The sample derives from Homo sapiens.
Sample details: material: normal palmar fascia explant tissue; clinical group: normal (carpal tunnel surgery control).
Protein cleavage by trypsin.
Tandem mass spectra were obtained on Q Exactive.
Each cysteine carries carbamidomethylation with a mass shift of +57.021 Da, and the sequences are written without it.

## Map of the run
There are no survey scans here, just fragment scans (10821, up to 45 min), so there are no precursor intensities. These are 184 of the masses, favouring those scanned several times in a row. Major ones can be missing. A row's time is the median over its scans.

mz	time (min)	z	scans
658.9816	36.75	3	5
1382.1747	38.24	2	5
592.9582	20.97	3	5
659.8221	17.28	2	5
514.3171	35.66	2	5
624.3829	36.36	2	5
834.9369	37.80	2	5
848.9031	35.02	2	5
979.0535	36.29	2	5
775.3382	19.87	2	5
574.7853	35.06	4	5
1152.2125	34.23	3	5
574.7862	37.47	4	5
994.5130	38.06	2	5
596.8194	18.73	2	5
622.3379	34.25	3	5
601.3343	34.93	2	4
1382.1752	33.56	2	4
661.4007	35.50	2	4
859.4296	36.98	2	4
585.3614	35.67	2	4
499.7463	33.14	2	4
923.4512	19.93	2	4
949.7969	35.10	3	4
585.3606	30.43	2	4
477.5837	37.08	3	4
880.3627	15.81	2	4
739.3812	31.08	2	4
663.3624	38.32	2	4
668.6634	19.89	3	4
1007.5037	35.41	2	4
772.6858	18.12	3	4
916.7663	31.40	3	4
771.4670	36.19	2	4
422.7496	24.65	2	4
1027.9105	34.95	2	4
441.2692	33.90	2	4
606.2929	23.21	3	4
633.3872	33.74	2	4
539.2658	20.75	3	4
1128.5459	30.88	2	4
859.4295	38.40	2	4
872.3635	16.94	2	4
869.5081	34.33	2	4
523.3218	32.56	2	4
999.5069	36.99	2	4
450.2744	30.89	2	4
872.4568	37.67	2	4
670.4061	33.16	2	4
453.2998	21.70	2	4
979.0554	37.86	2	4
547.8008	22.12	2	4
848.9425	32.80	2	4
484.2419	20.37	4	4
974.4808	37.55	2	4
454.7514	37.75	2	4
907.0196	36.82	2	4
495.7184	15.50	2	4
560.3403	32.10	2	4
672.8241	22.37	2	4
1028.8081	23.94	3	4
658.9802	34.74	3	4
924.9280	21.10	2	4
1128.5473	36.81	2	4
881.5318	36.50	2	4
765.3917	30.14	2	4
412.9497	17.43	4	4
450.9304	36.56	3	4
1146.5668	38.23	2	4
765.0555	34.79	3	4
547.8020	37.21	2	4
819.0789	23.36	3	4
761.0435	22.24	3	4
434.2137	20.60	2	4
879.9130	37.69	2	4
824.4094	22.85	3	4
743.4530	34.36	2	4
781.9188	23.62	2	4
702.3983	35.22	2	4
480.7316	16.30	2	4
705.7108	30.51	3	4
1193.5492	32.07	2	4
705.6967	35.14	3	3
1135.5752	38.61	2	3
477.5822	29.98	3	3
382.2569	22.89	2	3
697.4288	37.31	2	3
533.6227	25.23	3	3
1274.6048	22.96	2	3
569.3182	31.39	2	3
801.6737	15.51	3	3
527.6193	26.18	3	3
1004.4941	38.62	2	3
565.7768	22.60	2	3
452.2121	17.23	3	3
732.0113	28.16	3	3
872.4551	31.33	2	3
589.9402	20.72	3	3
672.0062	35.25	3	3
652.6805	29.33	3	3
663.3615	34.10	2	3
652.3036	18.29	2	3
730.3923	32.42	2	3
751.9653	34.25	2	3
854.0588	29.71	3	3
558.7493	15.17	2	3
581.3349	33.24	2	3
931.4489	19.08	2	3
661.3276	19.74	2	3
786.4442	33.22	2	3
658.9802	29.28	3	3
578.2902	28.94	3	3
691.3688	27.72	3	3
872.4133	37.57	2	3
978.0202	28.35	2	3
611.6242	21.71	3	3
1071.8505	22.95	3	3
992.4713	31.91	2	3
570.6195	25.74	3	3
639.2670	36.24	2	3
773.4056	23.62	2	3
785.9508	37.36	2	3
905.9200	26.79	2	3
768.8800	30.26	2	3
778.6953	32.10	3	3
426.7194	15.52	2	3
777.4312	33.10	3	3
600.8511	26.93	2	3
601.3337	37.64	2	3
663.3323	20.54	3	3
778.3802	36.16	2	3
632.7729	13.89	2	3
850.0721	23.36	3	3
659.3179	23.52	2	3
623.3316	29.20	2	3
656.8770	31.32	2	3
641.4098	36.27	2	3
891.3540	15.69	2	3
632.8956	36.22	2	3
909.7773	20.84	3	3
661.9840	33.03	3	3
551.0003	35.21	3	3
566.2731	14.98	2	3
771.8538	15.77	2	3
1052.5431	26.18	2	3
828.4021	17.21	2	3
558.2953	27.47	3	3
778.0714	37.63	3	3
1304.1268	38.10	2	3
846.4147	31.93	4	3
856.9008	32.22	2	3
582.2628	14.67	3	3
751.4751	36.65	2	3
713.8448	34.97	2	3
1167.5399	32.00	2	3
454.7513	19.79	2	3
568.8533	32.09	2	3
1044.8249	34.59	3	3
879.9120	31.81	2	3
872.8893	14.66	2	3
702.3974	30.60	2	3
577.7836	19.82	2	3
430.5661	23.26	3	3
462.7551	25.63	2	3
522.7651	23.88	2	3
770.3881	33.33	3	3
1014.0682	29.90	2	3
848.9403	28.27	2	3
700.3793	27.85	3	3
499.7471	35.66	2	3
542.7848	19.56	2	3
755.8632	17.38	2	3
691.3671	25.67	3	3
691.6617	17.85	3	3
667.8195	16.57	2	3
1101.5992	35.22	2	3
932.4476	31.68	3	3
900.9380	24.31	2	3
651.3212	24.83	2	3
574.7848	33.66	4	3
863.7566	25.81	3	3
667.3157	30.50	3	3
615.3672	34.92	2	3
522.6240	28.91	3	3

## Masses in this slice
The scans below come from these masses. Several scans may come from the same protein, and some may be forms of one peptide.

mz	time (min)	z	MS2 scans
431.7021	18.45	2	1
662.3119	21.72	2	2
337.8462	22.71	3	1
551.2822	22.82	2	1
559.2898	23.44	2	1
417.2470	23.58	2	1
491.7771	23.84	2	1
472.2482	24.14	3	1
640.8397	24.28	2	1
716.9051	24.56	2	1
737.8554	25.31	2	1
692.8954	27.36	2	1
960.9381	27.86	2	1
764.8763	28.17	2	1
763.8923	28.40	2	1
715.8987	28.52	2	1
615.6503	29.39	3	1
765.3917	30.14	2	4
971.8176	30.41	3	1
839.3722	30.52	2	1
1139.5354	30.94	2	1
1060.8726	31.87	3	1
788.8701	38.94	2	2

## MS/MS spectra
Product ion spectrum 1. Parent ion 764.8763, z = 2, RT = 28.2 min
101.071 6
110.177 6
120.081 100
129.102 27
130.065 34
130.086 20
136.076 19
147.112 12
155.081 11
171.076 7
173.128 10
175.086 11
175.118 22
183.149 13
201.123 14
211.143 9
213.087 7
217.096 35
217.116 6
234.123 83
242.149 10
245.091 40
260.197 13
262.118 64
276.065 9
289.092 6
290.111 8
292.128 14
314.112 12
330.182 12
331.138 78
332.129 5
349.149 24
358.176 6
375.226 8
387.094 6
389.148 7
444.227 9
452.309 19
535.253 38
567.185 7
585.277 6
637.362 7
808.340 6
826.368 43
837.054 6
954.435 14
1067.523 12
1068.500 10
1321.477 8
Assigned peaks: y1 +K 147.112 | y2 +L 260.197 | y3 +D 375.226 | y4 +C 535.253 | y6 +YQ 826.368 | y7 +Q 954.435 | y8 +L 1067.523 | b2 +NF 262.118 | b3 +S 349.149 | y1-H2O 129.102 | y1-NH3 130.086 | b2-NH3 245.091 | b3-H2O 331.138 | b3-NH3 332.129 | b4-H2O 444.227 | a2 234.123 | internal SL-CO 173.128 | internal SL 201.123 | internal LQ 242.149 | internal CD 276.065 | internal QY 292.128 | internal CDL 389.148 | internal YQCD 567.185 | imm. Q 101.071 | imm. F 120.081 | imm. Y 136.076
Best match: NFSLLQYQCDLK
Match probability: 0.99
Protein: Nebulin (NEB, P20929)

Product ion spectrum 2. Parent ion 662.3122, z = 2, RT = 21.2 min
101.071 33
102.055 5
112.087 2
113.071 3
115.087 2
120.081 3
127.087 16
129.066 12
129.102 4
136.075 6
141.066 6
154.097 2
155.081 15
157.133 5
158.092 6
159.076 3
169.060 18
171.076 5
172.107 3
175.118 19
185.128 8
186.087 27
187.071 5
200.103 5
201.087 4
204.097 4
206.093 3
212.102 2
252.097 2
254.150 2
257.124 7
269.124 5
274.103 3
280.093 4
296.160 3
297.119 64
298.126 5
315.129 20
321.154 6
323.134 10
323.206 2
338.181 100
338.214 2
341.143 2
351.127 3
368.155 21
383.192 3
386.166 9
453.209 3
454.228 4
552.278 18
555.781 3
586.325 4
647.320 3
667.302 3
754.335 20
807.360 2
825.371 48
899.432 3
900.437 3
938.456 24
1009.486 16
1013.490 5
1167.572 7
Assigned peaks: y1 +R 175.118 | y2 +Y 338.181 | y3 +D 453.209 | y4 +V 552.278 | y5 +D 667.302 | y6 +S 754.335 | y7 +A 825.371 | y8 +L 938.456 | y9 +A 1009.486 | b2 +EG 187.071 | b3 +Q 315.129 | b4 +A 386.166 | y1-NH3 158.092 | y2-NH3 321.154 | y7-H2O 807.360 | b2-H2O 169.060 | b3-H2O 297.119 | b4-H2O 368.155 | a1 102.055 | a2 159.076 | internal AL-CO 157.133 | internal QA-CO 172.107 | internal AL 185.128 | internal GQ 186.087 | internal QA 200.103 | internal GQA 257.124 | internal ASD 274.103 | imm. Q 101.071 | imm. R-NH3 112.087 | imm. Y 136.075
Best match: EGQALASDVDYR
Match probability: 0.99
Protein: Nebulin (NEB, P20929)

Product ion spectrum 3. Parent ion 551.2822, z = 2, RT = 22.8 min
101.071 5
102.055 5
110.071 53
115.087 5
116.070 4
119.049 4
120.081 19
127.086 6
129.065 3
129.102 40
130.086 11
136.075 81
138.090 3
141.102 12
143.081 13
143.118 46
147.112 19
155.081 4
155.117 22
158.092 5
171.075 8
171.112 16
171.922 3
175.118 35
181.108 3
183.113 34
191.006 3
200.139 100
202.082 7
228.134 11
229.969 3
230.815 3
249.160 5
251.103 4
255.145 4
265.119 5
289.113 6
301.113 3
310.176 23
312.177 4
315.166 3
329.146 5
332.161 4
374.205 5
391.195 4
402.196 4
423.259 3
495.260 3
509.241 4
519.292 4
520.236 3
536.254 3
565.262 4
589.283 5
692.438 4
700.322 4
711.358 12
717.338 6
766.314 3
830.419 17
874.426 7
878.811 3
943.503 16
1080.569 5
Assigned peaks: y1 +K 147.112 | y2 +Y 310.176 | y3 +L 423.259 | y6 +SSN 711.358 | y7 +Y 874.426 | b2 +NL 228.134 | b3 +Y 391.195 | b5 +SS 565.262 | y1-H2O 129.102 | y1-NH3 130.086 | y4-H2O 519.292 | a2 200.139 | internal SSN 289.113 | internal SNL 315.166 | internal SSNL 402.196 | imm. Y 136.075
Best match: NLYSSNLYK
Match probability: 0.98
Protein: Nebulin (NEB, P20929)

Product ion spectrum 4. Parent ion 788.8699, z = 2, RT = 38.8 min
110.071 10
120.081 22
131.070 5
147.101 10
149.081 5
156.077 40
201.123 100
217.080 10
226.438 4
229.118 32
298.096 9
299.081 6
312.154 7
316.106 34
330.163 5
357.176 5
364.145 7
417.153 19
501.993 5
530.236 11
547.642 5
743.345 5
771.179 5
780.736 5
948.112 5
Assigned peaks: no ion series assigned
Best match: unknown

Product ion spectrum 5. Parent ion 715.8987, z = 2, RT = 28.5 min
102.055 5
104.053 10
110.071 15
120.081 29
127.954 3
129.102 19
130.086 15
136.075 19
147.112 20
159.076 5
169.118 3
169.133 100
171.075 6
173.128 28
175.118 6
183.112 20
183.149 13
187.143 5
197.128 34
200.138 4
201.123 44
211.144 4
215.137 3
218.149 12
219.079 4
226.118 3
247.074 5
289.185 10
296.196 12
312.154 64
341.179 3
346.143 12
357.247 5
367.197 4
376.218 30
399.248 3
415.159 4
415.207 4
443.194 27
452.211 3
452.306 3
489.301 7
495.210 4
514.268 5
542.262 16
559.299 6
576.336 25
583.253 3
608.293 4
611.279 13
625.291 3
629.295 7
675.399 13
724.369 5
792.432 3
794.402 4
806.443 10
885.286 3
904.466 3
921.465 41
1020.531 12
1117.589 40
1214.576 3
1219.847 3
Assigned peaks: y1 +K 147.112 | y2 +A 218.149 | y3 +A 289.185 | y4 +S 376.218 | y5 +I 489.301 | y6 +S 576.336 | y7 +V 675.399 | y8 +M 806.443 | y9 +D 921.465 | y10 +V 1020.531 | y11 +P 1117.589 | y11²⁺ 559.299 | b2 +IS 201.123 | y1-H2O 129.102 | y1-NH3 130.086 | y2-H2O 200.138 | b2-H2O 183.112 | b3-H2O 296.196 | a2 173.128 | internal SA 159.076 | internal PV-CO 169.133 | internal IP-CO 183.149 | internal PV 197.128 | internal IP 211.144 | internal DM-CO 219.079 | internal DM 247.074 | internal PVD 312.154 | internal VDM 346.143 | internal PVDM 443.194 | internal PVDMV 542.262 | internal PVDMVS 629.295 | imm. M 104.053
Best match: ISIPVDMVSISAAK
Match probability: 0.99
Protein: Nebulin (NEB, P20929)

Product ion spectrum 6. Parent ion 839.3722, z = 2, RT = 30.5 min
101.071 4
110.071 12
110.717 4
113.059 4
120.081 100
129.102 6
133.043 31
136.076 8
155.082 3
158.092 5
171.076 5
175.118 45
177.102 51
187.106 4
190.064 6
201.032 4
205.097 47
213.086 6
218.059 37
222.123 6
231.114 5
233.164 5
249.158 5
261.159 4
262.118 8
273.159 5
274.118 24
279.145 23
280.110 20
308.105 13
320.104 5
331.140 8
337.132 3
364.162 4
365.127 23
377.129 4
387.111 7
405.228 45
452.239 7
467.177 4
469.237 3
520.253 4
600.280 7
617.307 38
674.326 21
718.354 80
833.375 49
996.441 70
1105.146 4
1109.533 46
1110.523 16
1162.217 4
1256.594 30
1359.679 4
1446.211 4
Assigned peaks: y1 +R 175.118 | y3 +MV 405.228 | y4 +D 520.253 | y5 +P 617.307 | y6 +T 718.354 | y7 +D 833.375 | y8 +Y 996.441 | y9 +L 1109.533 | y10 +F 1256.594 | b2 +GF 205.097 | b3 +G 262.118 | y1-NH3 158.092 | y5-NH3 600.280 | a2 177.102 | internal GC-CO 190.064 | internal PD 213.086 | internal GC 218.059 | internal MV 231.114 | internal FL-CO 233.164 | internal FL 261.159 | internal CF-CO 280.110 | internal CF 308.105 | internal FGC 365.127 | imm. F 120.081 | imm. C(cam) 133.043 | imm. Y 136.076
Best match: GFGCFLYDTPDMVR
Match probability: 0.99
Protein: Nebulin (NEB, P20929)

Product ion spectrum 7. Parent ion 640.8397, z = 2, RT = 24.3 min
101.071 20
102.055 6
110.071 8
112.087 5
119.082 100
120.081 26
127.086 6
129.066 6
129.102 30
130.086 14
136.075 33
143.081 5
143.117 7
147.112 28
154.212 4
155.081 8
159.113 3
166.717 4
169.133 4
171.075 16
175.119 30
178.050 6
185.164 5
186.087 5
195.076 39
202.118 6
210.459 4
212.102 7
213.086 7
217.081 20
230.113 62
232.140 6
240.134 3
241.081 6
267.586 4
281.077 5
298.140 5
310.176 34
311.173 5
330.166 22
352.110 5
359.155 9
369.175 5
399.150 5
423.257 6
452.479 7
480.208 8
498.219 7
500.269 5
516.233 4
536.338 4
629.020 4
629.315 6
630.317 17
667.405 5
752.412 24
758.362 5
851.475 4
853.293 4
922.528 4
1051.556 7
Assigned peaks: y1 +K 147.112 | y2 +Y 310.176 | y3 +I 423.257 | y4 +L 536.338 | y6 +SE 752.412 | y7 +V 851.475 | y8 +A 922.528 | y9 +E 1051.556 | b2 +TQ 230.113 | b3 +E 359.155 | y1-H2O 129.102 | y1-NH3 130.086 | b2-H2O 212.102 | b2-NH3 213.086 | a2 202.118 | internal SEL 330.166 | imm. Q 101.071 | imm. E 102.055 | imm. Y 136.075
Best match: TQEAVSELIYK
Match probability: 0.99
Protein: Nebulin (NEB, P20929)

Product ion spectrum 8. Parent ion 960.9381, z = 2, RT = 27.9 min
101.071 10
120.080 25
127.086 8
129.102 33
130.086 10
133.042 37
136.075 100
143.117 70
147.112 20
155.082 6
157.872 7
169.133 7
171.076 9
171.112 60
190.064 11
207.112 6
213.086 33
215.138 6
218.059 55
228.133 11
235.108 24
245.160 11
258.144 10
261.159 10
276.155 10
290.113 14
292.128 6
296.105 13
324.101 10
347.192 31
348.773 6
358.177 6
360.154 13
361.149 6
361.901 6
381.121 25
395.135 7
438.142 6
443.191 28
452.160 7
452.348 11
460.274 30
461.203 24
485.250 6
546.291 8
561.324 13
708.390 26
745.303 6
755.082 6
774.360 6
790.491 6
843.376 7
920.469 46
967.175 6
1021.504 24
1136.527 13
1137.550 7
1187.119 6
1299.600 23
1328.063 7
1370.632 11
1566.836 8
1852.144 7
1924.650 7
Assigned peaks: y1 +K 147.112 | y2 +E 276.155 | y3 +A 347.192 | y4 +L 460.274 | y5 +T 561.324 | y6 +F 708.390 | y8 +PD 920.469 | y11 +YDT 1299.600 | y12 +A 1370.632 | b2 +GI 171.112 | b3 +G 228.133 | y1-H2O 129.102 | y1-NH3 130.086 | y2-H2O 258.144 | a2 143.117 | internal GC-CO 190.064 | internal YA-CO 207.112 | internal PD 213.086 | internal TL 215.138 | internal GC 218.059 | internal YA 235.108 | internal CY-CO 296.105 | internal CY 324.101 | internal PDF 360.154 | internal GCY 381.121 | internal CYA 395.135 | internal GCYA 452.160 | internal TPDF 461.203 | imm. F 120.080 | imm. C(cam) 133.042 | imm. Y 136.075
Best match: GIGCYAYDTPDFTLAEK
Match probability: 0.99
Protein: Nebulin (NEB, P20929)

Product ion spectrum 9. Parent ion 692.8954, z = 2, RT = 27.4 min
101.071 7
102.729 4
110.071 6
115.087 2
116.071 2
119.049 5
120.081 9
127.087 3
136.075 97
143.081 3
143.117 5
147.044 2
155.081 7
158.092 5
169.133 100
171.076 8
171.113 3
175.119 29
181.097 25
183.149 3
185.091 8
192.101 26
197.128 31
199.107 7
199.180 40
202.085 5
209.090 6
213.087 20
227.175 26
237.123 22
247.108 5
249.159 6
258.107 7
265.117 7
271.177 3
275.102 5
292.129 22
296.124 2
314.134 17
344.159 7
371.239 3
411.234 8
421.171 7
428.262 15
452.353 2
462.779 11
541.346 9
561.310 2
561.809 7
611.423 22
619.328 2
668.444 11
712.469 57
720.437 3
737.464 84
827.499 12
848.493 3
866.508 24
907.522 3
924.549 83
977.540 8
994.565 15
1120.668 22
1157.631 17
Assigned peaks: y1 +R 175.119 | y5 611.423 | y6 +T 712.469 | y7 +D 827.499 | y8 +P 924.549 | y8²⁺ 462.779 | y10 +PV 1120.668 | b2 +YT 265.117 | y1-NH3 158.092 | y2-NH3 271.177 | y8-NH3 907.522 | b2-H2O 247.108 | b3-H2O 344.159 | a2 237.123 | internal PDT-H2O 296.124 | internal PDT 314.134 | imm. Y 136.075
Best match: YTPVPDTPILIR
Match probability: 0.99
Protein: Nebulin (NEB, P20929)

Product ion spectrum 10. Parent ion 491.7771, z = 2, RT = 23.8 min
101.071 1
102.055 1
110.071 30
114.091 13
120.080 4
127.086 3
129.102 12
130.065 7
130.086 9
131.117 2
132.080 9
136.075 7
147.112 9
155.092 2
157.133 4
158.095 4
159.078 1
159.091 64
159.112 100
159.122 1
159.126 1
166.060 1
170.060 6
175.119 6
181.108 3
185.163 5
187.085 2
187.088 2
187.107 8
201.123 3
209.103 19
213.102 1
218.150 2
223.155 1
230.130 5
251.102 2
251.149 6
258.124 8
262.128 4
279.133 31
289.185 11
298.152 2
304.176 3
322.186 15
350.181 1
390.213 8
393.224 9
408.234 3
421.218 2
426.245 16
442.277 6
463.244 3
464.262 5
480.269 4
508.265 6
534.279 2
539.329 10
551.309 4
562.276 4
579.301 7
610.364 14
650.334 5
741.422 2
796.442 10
Assigned peaks: y1 +K 147.112 | y2 +A 218.150 | y3 +A 289.185 | y4 +H 426.245 | y5 +I 539.329 | y6 +A 610.364 | y7 +W 796.442 | b2 +SV 187.107 | y1-H2O 129.102 | y1-NH3 130.086 | y2-NH3 201.123 | y4-H2O 408.234 | y7-NH3²⁺ 390.213 | a2 159.112 | internal HA-CO 181.108 | internal HA 209.103 | internal IH-CO 223.155 | internal WA-CO 230.130 | internal IH 251.149 | internal WA 258.124 | internal AIH 322.186 | internal AIHA 393.224 | internal WAIH 508.265 | imm. H 110.071 | imm. W 159.091
Best match: SVWAIHAAK
Match probability: 0.99
Protein: Nebulin (NEB, P20929)

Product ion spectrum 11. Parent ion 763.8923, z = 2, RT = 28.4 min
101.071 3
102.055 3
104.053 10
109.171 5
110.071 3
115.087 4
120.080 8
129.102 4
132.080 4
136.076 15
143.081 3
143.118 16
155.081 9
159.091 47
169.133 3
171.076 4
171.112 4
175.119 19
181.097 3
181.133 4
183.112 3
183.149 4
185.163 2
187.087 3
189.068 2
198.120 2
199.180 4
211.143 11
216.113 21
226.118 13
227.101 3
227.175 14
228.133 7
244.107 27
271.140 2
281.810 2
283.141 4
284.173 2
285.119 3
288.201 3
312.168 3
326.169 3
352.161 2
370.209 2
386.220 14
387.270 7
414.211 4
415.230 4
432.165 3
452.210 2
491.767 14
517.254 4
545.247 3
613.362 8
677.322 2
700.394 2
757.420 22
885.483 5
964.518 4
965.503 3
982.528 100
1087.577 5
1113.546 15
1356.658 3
Assigned peaks: y1 +R 175.119 | y2 +L 288.201 | y3 +V 387.270 | y5 +PE 613.362 | y6 +S 700.394 | y7 +G 757.420 | y8 +Q 885.483 | y9 +P 982.528 | y9²⁺ 491.767 | y12 +GWM 1356.658 | b2 +GI 171.112 | b3 +G 228.133 | b4 +W 414.211 | b5 +M 545.247 | y7-H2O²⁺ 370.209 | y9-H2O 964.518 | y9-NH3 965.503 | a2 143.118 | a4 386.220 | a5 517.254 | internal GW-CO 216.113 | internal PQ 226.118 | internal PE 227.101 | internal GW 244.107 | internal PQG 283.141 | internal PEV 326.169 | imm. Q 101.071 | imm. E 102.055 | imm. M 104.053 | imm. W 159.091
Best match: GIGWMPQGSPEVLR
Match probability: 0.99
Protein: Nebulin (NEB, P20929)

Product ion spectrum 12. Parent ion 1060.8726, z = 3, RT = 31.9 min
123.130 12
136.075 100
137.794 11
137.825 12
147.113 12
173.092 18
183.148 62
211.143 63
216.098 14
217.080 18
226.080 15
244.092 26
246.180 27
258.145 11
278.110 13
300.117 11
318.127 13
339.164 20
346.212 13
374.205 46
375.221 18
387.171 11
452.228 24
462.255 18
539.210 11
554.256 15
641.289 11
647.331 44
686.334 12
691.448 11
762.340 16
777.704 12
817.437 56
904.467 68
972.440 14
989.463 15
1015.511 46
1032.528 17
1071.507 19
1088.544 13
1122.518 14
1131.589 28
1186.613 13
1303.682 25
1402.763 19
Assigned peaks: y1 +K 147.113 | y2 +V 246.180 | y3 +E 375.221 | y4 +S 462.255 | y6 +NA 647.331 | y8 +GI 817.437 | y9 +S 904.467 | y10 +Q 1032.528 | y11 +V 1131.589 | y13 +TA 1303.682 | y14 +V 1402.763 | b2 +EN 244.092 | b6 762.340 | b8 +NL 989.463 | b9 +V 1088.544 | y5-H2O²⁺ 258.145 | y10-NH3 1015.511 | b2-H2O 226.080 | b3-H2O 339.164 | b8-NH3 972.440 | b9-NH3 1071.507 | a2 216.098 | internal TA 173.092 | internal PL-CO 183.148 | internal PL 211.143 | internal TD 217.080 | internal NY 278.110 | internal TDT-H2O 300.117 | internal TDT 318.127 | internal PLY 374.205 | imm. Y 136.075
Best match: ENLQNYNLVTDTPLYVTAVQSGINASEVK
Match probability: 0.99
Protein: Nebulin (NEB, P20929)

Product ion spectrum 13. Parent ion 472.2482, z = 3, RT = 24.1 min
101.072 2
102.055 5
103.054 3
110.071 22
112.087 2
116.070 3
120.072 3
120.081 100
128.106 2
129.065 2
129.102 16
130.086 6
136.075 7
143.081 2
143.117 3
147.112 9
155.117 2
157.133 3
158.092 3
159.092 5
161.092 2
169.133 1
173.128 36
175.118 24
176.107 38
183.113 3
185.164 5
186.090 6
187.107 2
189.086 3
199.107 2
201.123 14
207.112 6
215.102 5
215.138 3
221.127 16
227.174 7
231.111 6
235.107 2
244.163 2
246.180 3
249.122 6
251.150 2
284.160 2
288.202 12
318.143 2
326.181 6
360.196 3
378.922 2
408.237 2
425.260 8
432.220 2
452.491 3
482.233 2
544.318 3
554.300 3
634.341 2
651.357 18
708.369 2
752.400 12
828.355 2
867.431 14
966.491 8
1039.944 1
Assigned peaks: y1 +R 175.118 | y2 +L 288.202 | y3 +H 425.260 | y4 +E 554.300 | y5 +P 651.357 | y5²⁺ 326.181 | y6 +T 752.400 | y7 +D 867.431 | y8 +V 966.491 | y11²⁺ +TSI 634.341 | b2 +FT 249.122 | y1-NH3 158.092 | y3-NH3 408.237 | b2-H2O 231.111 | b3-H2O 318.143 | a2 221.127 | internal TS-CO 161.092 | internal SI-CO 173.128 | internal SI-H2O 183.113 | internal VD-CO 187.107 | internal TS 189.086 | internal TP 199.107 | internal SI 201.123 | internal VD 215.102 | internal HL 251.150 | imm. E 102.055 | imm. H 110.071 | imm. R-NH3 112.087 | imm. F 120.081
Best match: FTSIVDTPEHLR
Match probability: 0.99
Protein: Nebulin (NEB, P20929)

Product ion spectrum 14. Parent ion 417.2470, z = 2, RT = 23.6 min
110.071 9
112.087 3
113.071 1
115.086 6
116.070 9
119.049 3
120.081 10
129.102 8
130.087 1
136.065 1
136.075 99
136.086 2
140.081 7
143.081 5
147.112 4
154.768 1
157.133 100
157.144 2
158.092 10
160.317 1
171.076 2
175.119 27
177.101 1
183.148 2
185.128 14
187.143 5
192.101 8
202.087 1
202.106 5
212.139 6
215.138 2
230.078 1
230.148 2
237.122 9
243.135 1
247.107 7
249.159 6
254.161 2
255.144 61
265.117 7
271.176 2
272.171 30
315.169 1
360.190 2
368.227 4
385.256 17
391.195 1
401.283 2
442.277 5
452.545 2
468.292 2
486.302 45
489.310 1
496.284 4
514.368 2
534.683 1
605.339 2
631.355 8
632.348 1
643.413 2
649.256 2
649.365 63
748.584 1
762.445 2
Assigned peaks: y1 +R 175.119 | y2 +P 272.171 | y3 +L 385.256 | y4 +T 486.302 | y5 +Y 649.365 | y6 +L 762.445 | b2 +AL 185.128 | y1-NH3 158.092 | y2-H2O 254.161 | y2-NH3 255.144 | y3-NH3 368.227 | y4-H2O 468.292 | y5-H2O 631.355 | a2 157.133 | internal TL-CO 187.143 | internal TL 215.138 | internal YT-CO 237.122 | internal YT-H2O 247.107 | internal YT 265.117 | imm. R-NH3 112.087 | imm. Y 136.075
Best match: ALYTLPR
Match probability: 0.99
Protein: Nebulin (NEB, P20929)

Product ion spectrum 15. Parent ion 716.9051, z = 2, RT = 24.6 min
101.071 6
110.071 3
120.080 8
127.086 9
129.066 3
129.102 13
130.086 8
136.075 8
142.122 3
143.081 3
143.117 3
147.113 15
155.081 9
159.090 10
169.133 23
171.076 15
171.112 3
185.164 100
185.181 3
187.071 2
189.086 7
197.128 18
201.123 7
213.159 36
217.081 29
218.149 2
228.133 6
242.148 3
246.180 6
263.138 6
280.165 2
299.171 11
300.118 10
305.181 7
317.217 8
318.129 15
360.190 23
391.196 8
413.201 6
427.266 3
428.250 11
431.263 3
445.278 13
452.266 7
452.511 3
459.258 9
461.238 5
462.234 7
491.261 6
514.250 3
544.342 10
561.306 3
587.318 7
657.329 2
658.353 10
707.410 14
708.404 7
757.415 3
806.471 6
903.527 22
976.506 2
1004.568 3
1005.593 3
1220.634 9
Assigned peaks: y1 +K 147.113 | y2 +V 246.180 | y3 +A 317.217 | y4 +Q 445.278 | y5 +V 544.342 | y6 +Y 707.410 | y7 +V 806.471 | y8 +P 903.527 | y8²⁺ 452.266 | y9 +T 1004.568 | y11 +TD 1220.634 | b2 +LV 213.159 | y1-H2O 129.102 | y1-NH3 130.086 | y4-H2O 427.266 | y4-NH3 428.250 | a2 185.164 | internal AV-CO 143.117 | internal PV-CO 169.133 | internal AV 171.112 | internal TD-CO 189.086 | internal PV 197.128 | internal VT 201.123 | internal TD 217.081 | internal VQ 228.133 | internal VY 263.138 | internal VQA 299.171 | internal TDT-H2O 300.118 | internal TDT 318.129 | internal PVY 360.190 | internal YVQ 391.196 | internal DTPV 413.201 | internal PVYV 459.258 | internal TPVY 461.238 | internal YVQA 462.234 | internal PVYVQ 587.318 | internal PVYVQA 658.353 | imm. Q 101.071 | imm. Y 136.075
Best match: LVTDTPVYVQAVK
Match probability: 0.99
Protein: Nebulin (NEB, P20929)

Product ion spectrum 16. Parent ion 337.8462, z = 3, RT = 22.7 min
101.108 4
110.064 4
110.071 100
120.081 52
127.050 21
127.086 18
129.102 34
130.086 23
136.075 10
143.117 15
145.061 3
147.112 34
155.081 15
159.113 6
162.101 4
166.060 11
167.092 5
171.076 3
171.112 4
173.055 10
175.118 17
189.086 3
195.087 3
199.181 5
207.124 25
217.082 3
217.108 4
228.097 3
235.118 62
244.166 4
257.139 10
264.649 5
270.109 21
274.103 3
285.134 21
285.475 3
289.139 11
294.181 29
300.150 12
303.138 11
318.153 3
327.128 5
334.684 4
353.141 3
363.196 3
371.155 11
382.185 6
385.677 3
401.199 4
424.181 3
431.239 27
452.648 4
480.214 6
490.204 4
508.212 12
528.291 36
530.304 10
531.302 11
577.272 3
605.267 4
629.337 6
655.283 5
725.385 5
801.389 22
Assigned peaks: y1 +K 147.112 | y2 +F 294.181 | y3 +H 431.239 | y4 +P 528.291 | y4²⁺ 264.649 | y5 +T 629.337 | y7 +GD 801.389 | y7²⁺ 401.199 | y8³⁺ +P 300.150 | y1-H2O 129.102 | y1-NH3 130.086 | internal PG-CO 127.086 | internal GD-CO 145.061 | internal PG 155.081 | internal GD 173.055 | internal DT-CO 189.086 | internal PH-CO 207.124 | internal DT 217.082 | internal PH 235.118 | internal HF-CO 257.139 | internal PGD 270.109 | internal GDT 274.103 | internal HF 285.134 | internal PGDT 371.155 | internal PHF 382.185 | internal PGDTPH 605.267 | imm. K 101.108 | imm. H 110.071 | imm. F 120.081
Best match: LPGDTPHFK
Match probability: 0.99
Protein: Nebulin (NEB, P20929)

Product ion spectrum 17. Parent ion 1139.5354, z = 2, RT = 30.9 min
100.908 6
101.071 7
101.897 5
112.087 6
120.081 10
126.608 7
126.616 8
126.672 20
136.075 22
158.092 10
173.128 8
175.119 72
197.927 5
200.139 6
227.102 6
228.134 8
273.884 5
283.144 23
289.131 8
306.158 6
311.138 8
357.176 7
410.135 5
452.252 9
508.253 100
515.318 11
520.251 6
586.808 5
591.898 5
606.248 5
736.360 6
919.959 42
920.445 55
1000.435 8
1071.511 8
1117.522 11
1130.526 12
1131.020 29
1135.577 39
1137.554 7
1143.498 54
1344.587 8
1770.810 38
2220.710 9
Assigned peaks: y1 +R 175.119 | y2 +M 306.158 | y4 +TT 508.253 | y6 +LD 736.360 | y10 1135.577 | b2 +FY 311.138 | b10 1143.498 | b16 1770.810 | y1-NH3 158.092 | y2-NH3 289.131 | y5-NH3 606.248 | a2 283.144 | prec-H2O²⁺ 1130.526 | prec-NH3²⁺ 1131.020 | internal PE 227.102 | imm. R-NH3 112.087 | imm. F 120.081 | imm. Y 136.075
Best match: FYEGPELVADSNVVLDTTMR plus a sodium ion in place of a proton (+21.982 Da), site not determined
Match probability: 0.40
Protein: Cartilage oligomeric matrix protein (COMP, P49747), if the peptide is right

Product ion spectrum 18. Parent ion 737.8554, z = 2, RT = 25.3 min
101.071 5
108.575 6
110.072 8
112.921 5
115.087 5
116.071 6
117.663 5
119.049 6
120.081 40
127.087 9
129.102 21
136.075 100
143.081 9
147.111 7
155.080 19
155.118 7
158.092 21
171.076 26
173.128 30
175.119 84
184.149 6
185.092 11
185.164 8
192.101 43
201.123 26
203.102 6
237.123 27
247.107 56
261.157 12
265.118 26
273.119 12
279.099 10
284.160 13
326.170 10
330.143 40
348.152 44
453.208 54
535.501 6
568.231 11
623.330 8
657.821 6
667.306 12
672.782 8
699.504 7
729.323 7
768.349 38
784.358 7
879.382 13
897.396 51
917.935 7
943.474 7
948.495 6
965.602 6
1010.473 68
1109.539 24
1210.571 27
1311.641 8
Assigned peaks: y1 +R 175.119 | y3 +YD 453.208 | y4 +D 568.231 | y5 +V 667.306 | y6 +T 768.349 | y7 +E 897.396 | y8 +L 1010.473 | y9 +V 1109.539 | y10 +T 1210.571 | y11 +T 1311.641 | b2 +YT 265.118 | y1-NH3 158.092 | y2-NH3 273.119 | y7-H2O 879.382 | b2-H2O 247.107 | b3-H2O 348.152 | a2 237.123 | internal TV-CO 173.128 | internal TT-H2O 185.092 | internal TV 201.123 | internal TT 203.102 | internal DY 279.099 | imm. Y 136.075
Best match: YTTVLETVDYDR
Match probability: 0.99
Protein: Nebulin (NEB, P20929)

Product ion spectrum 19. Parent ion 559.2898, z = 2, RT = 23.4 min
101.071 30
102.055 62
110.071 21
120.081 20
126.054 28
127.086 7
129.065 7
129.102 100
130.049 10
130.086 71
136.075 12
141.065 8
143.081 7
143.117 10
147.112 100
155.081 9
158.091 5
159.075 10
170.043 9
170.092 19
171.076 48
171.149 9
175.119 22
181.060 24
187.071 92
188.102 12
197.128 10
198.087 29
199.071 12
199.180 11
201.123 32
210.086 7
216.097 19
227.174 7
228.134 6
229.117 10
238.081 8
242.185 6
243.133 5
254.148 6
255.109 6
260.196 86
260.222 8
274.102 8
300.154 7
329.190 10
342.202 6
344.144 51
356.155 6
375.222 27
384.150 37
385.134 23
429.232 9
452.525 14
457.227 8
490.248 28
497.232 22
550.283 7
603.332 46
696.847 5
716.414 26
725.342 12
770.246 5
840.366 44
Assigned peaks: y1 +K 147.112 | y2 +I 260.196 | y3 +D 375.222 | y4 +D 490.248 | y5 +L 603.332 | y6 +I 716.414 | b2 +QS 216.097 | y1-H2O 129.102 | y1-NH3 130.086 | y2-H2O 242.185 | b2-H2O 198.087 | b2-NH3 199.071 | b3-H2O 255.109 | b4-H2O 384.150 | b4-NH3 385.134 | b5-H2O 497.232 | b7-H2O 725.342 | b8-H2O 840.366 | a1 101.071 | a2 188.102 | prec-H2O²⁺ 550.283 | internal GE-CO 159.075 | internal GE 187.071 | internal IL-CO 199.180 | internal LD-CO 201.123 | internal IL 227.174 | internal LD 229.117 | internal EI 243.133 | internal SGE 274.102 | internal GEI 300.154 | internal ILD 342.202 | internal LDD 344.144 | internal ILDD 457.227 | imm. E 102.055
Best match: QSGEILDDIK
Match probability: 0.99
Protein: Nebulin (NEB, P20929)

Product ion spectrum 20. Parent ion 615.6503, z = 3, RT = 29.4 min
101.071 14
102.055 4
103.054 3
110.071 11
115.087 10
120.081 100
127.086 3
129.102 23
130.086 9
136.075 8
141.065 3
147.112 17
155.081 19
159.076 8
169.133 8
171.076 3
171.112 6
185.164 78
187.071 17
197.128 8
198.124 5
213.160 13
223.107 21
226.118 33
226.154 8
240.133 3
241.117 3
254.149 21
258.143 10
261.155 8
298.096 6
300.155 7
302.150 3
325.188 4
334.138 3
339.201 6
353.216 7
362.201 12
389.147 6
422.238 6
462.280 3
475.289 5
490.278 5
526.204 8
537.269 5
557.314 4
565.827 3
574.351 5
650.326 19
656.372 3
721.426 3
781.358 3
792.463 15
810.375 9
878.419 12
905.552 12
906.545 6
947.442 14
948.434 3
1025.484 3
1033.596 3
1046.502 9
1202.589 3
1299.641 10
Assigned peaks: y1 +K 147.112 | y3 +FQ 422.238 | y4 +D 537.269 | y6 +CL 810.375 | y7 +H 947.442 | y8 +V 1046.502 | y10 +GV 1202.589 | y11 +P 1299.641 | y11²⁺ 650.326 | b2 +VI 213.160 | y1-H2O 129.102 | y1-NH3 130.086 | y2-NH3 258.143 | a2 185.164 | internal PG-CO 127.086 | internal PG 155.081 | internal GE-CO 159.076 | internal IG 171.112 | internal GE 187.071 | internal PGV 254.149 | internal HC 298.096 | internal IGE 300.155 | internal FPG 302.150 | internal GEF 334.138 | internal PGVV 353.216 | internal CLD 389.147 | internal PGVVH 490.278 | internal HCLD 526.204 | imm. Q 101.071 | imm. E 102.055 | imm. H 110.071 | imm. F 120.081
Best match: VIGEFPGVVHCLDFQK
Match probability: 0.99
Protein: Nebulin (NEB, P20929)
Another precursor seems to contribute: VPQIAFVITGGK, 2+, precursor 615.37. Ions: b2 197.128 | y3 261.155 | b3 325.188 | y4 362.201 | y5 475.289 | y6 574.351 | b6 656.372 | y7 721.426 | y8 792.463 | y10 1033.596

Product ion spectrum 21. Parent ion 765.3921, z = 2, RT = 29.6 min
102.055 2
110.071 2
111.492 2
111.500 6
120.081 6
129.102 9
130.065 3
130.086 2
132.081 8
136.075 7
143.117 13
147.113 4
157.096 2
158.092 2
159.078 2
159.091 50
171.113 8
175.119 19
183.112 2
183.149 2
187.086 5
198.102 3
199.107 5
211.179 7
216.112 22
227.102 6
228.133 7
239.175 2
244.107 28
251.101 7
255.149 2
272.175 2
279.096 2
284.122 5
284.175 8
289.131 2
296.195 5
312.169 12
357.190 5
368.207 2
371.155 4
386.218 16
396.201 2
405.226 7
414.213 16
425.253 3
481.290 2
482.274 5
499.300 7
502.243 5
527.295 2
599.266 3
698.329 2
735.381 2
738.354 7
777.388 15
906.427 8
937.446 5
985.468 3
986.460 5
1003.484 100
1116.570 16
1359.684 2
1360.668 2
Assigned peaks: y1 +R 175.119 | y3 +VM 405.226 | y7 777.388 | y8 +E 906.427 | y9 +P 1003.484 | y9²⁺ 502.243 | y10 +L 1116.570 | b2 +GI 171.113 | b3 +G 228.133 | b4 +W 414.213 | b5 +L 527.295 | y1-NH3 158.092 | y2-NH3 289.131 | y9-H2O 985.468 | y9-NH3 986.460 | b4-H2O 396.201 | b7-H2O 735.381 | a2 143.117 | a4 386.218 | a5 499.300 | internal PE-CO 199.107 | internal GW-CO 216.112 | internal PE 227.102 | internal GW 244.107 | internal PEG 284.122 | internal IGW 357.190 | internal PEGS 371.155 | internal PEGSVE 599.266 | imm. E 102.055 | imm. W 159.091
Best match: GIGWLPEGSVEVMR
Match probability: 0.99
Protein: Nebulin (NEB, P20929)

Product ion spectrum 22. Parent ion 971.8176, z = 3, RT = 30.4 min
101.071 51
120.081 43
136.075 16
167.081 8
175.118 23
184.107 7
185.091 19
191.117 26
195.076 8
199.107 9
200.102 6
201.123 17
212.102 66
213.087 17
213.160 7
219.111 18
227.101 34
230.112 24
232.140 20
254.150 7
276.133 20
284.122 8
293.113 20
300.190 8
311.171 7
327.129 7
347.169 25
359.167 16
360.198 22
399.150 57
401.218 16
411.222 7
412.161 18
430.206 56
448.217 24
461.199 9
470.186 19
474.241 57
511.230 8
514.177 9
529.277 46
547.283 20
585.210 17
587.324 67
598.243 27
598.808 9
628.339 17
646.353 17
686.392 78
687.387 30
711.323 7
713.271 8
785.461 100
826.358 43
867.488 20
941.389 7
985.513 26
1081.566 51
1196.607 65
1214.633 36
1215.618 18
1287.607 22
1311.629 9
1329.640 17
Assigned peaks: y1 +R 175.118 | y2 +G 232.140 | y3 +Q 360.198 | y4 +N 474.241 | y5 +L 587.324 | y6 +V 686.392 | y7 +V 785.461 | y10 +PNW(diox) 1214.633 | y11 +D 1329.640 | b2 +AF 219.111 | b3 +Q 347.169 | b4 +T 448.217 | b5 +V 547.283 | b6 +V 646.353 | y11-H2O 1311.629 | b4-H2O 430.206 | b5-H2O 529.277 | b6-H2O 628.339 | a2 191.117 | internal PN-CO 184.107 | internal DP-CO 185.091 | internal PE-CO 199.107 | internal AQ 200.102 | internal TV 201.123 | internal PN 212.102 | internal DP 213.087 | internal VL 213.160 | internal PE 227.101 | internal QT 230.112 | internal FQ 276.133 | internal PEG 284.122 | internal TVV 300.190 | internal DPN 327.129 | internal DPEG 399.150 | internal PEGDA 470.186 | internal PEGDAQ 598.243 | imm. Q 101.071 | imm. F 120.081
Best match: AFQTVVLDPEGDAQIDPNW(diox)VVLNQGR
Match probability: 0.85
Protein: Cartilage oligomeric matrix protein (COMP, P49747)

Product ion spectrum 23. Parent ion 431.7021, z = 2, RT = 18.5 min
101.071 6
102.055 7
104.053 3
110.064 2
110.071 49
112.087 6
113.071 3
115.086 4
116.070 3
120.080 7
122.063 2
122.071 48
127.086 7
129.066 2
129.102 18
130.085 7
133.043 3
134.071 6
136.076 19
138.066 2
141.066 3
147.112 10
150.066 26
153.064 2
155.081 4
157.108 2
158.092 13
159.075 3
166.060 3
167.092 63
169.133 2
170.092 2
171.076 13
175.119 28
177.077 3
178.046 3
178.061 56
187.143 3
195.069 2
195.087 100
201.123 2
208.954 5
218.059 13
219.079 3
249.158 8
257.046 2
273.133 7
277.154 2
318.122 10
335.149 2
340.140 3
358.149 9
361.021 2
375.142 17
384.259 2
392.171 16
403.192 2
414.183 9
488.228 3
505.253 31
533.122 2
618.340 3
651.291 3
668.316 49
Assigned peaks: y1 +R 175.119 | y2 +C 335.149 | y3 +G 392.171 | y4 +I 505.253 | y5 +Y 668.316 | y6²⁺ +H 403.192 | b2 +GH 195.087 | b3 +Y 358.149 | y1-H2O 157.108 | y1-NH3 158.092 | y2-NH3 318.122 | y3-NH3 375.142 | y4-NH3 488.228 | y5-NH3 651.291 | b2-H2O 177.077 | b3-H2O 340.140 | a2 167.092 | internal GC 218.059 | internal YI-CO 249.158 | internal YI 277.154 | imm. H 110.071 | imm. R-NH3 112.087 | imm. C(cam) 133.043 | imm. Y 136.076
Best match: GHYIGCR
Match probability: 0.99
Protein: Nebulin (NEB, P20929)

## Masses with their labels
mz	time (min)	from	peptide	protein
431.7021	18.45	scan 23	GHYIGCR	NEB
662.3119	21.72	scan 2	EGQALASDVDYR	NEB
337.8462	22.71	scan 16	LPGDTPHFK	NEB
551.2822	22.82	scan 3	NLYSSNLYK	NEB
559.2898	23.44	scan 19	QSGEILDDIK	NEB
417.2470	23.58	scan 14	ALYTLPR	NEB
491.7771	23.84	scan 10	SVWAIHAAK	NEB
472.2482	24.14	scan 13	FTSIVDTPEHLR	NEB
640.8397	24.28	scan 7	TQEAVSELIYK	NEB
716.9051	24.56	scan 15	LVTDTPVYVQAVK	NEB
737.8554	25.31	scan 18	YTTVLETVDYDR	NEB
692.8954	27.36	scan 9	YTPVPDTPILIR	NEB
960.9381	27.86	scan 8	GIGCYAYDTPDFTLAEK	NEB
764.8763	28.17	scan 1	NFSLLQYQCDLK	NEB
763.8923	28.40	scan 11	GIGWMPQGSPEVLR	NEB
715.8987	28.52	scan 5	ISIPVDMVSISAAK	NEB
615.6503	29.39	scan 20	VIGEFPGVVHCLDFQK	NEB
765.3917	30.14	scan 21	GIGWLPEGSVEVMR	NEB
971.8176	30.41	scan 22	AFQTVVLDPEGDAQIDPNW(diox)VVLNQGR	COMP
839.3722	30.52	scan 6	GFGCFLYDTPDMVR	NEB
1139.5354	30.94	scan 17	FYEGPELVADSNVVLDTTMR with a sodium ion in place of a proton (+21.982 Da) (unlocalised) (only a guess)	COMP, if the peptide is right
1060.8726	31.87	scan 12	ENLQNYNLVTDTPLYVTAVQSGINASEVK	NEB
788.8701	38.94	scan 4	unknown	-

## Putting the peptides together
- Scans 1, 2, 3, 5, 6, 7, 8, 9, 10, 11, 12, 13, 14, 15, 16, 18, 19, 20, 21 and 23: 20 peptides of Nebulin (NEB, P20929). These scans cover residues 4275-4283, 4365-4378, 4504-4510, 4544-4569, 5580-5593, 5871-5880, 6212-6227, 6341-6369, 6381-6392, 6398-6406, 6450-6456, 6593-6605, 6664-6672, 6748-6758, 6801-6814, 6943-6954, 7046-7062, 7153-7164 and 7814-7825 of its 8525 residues.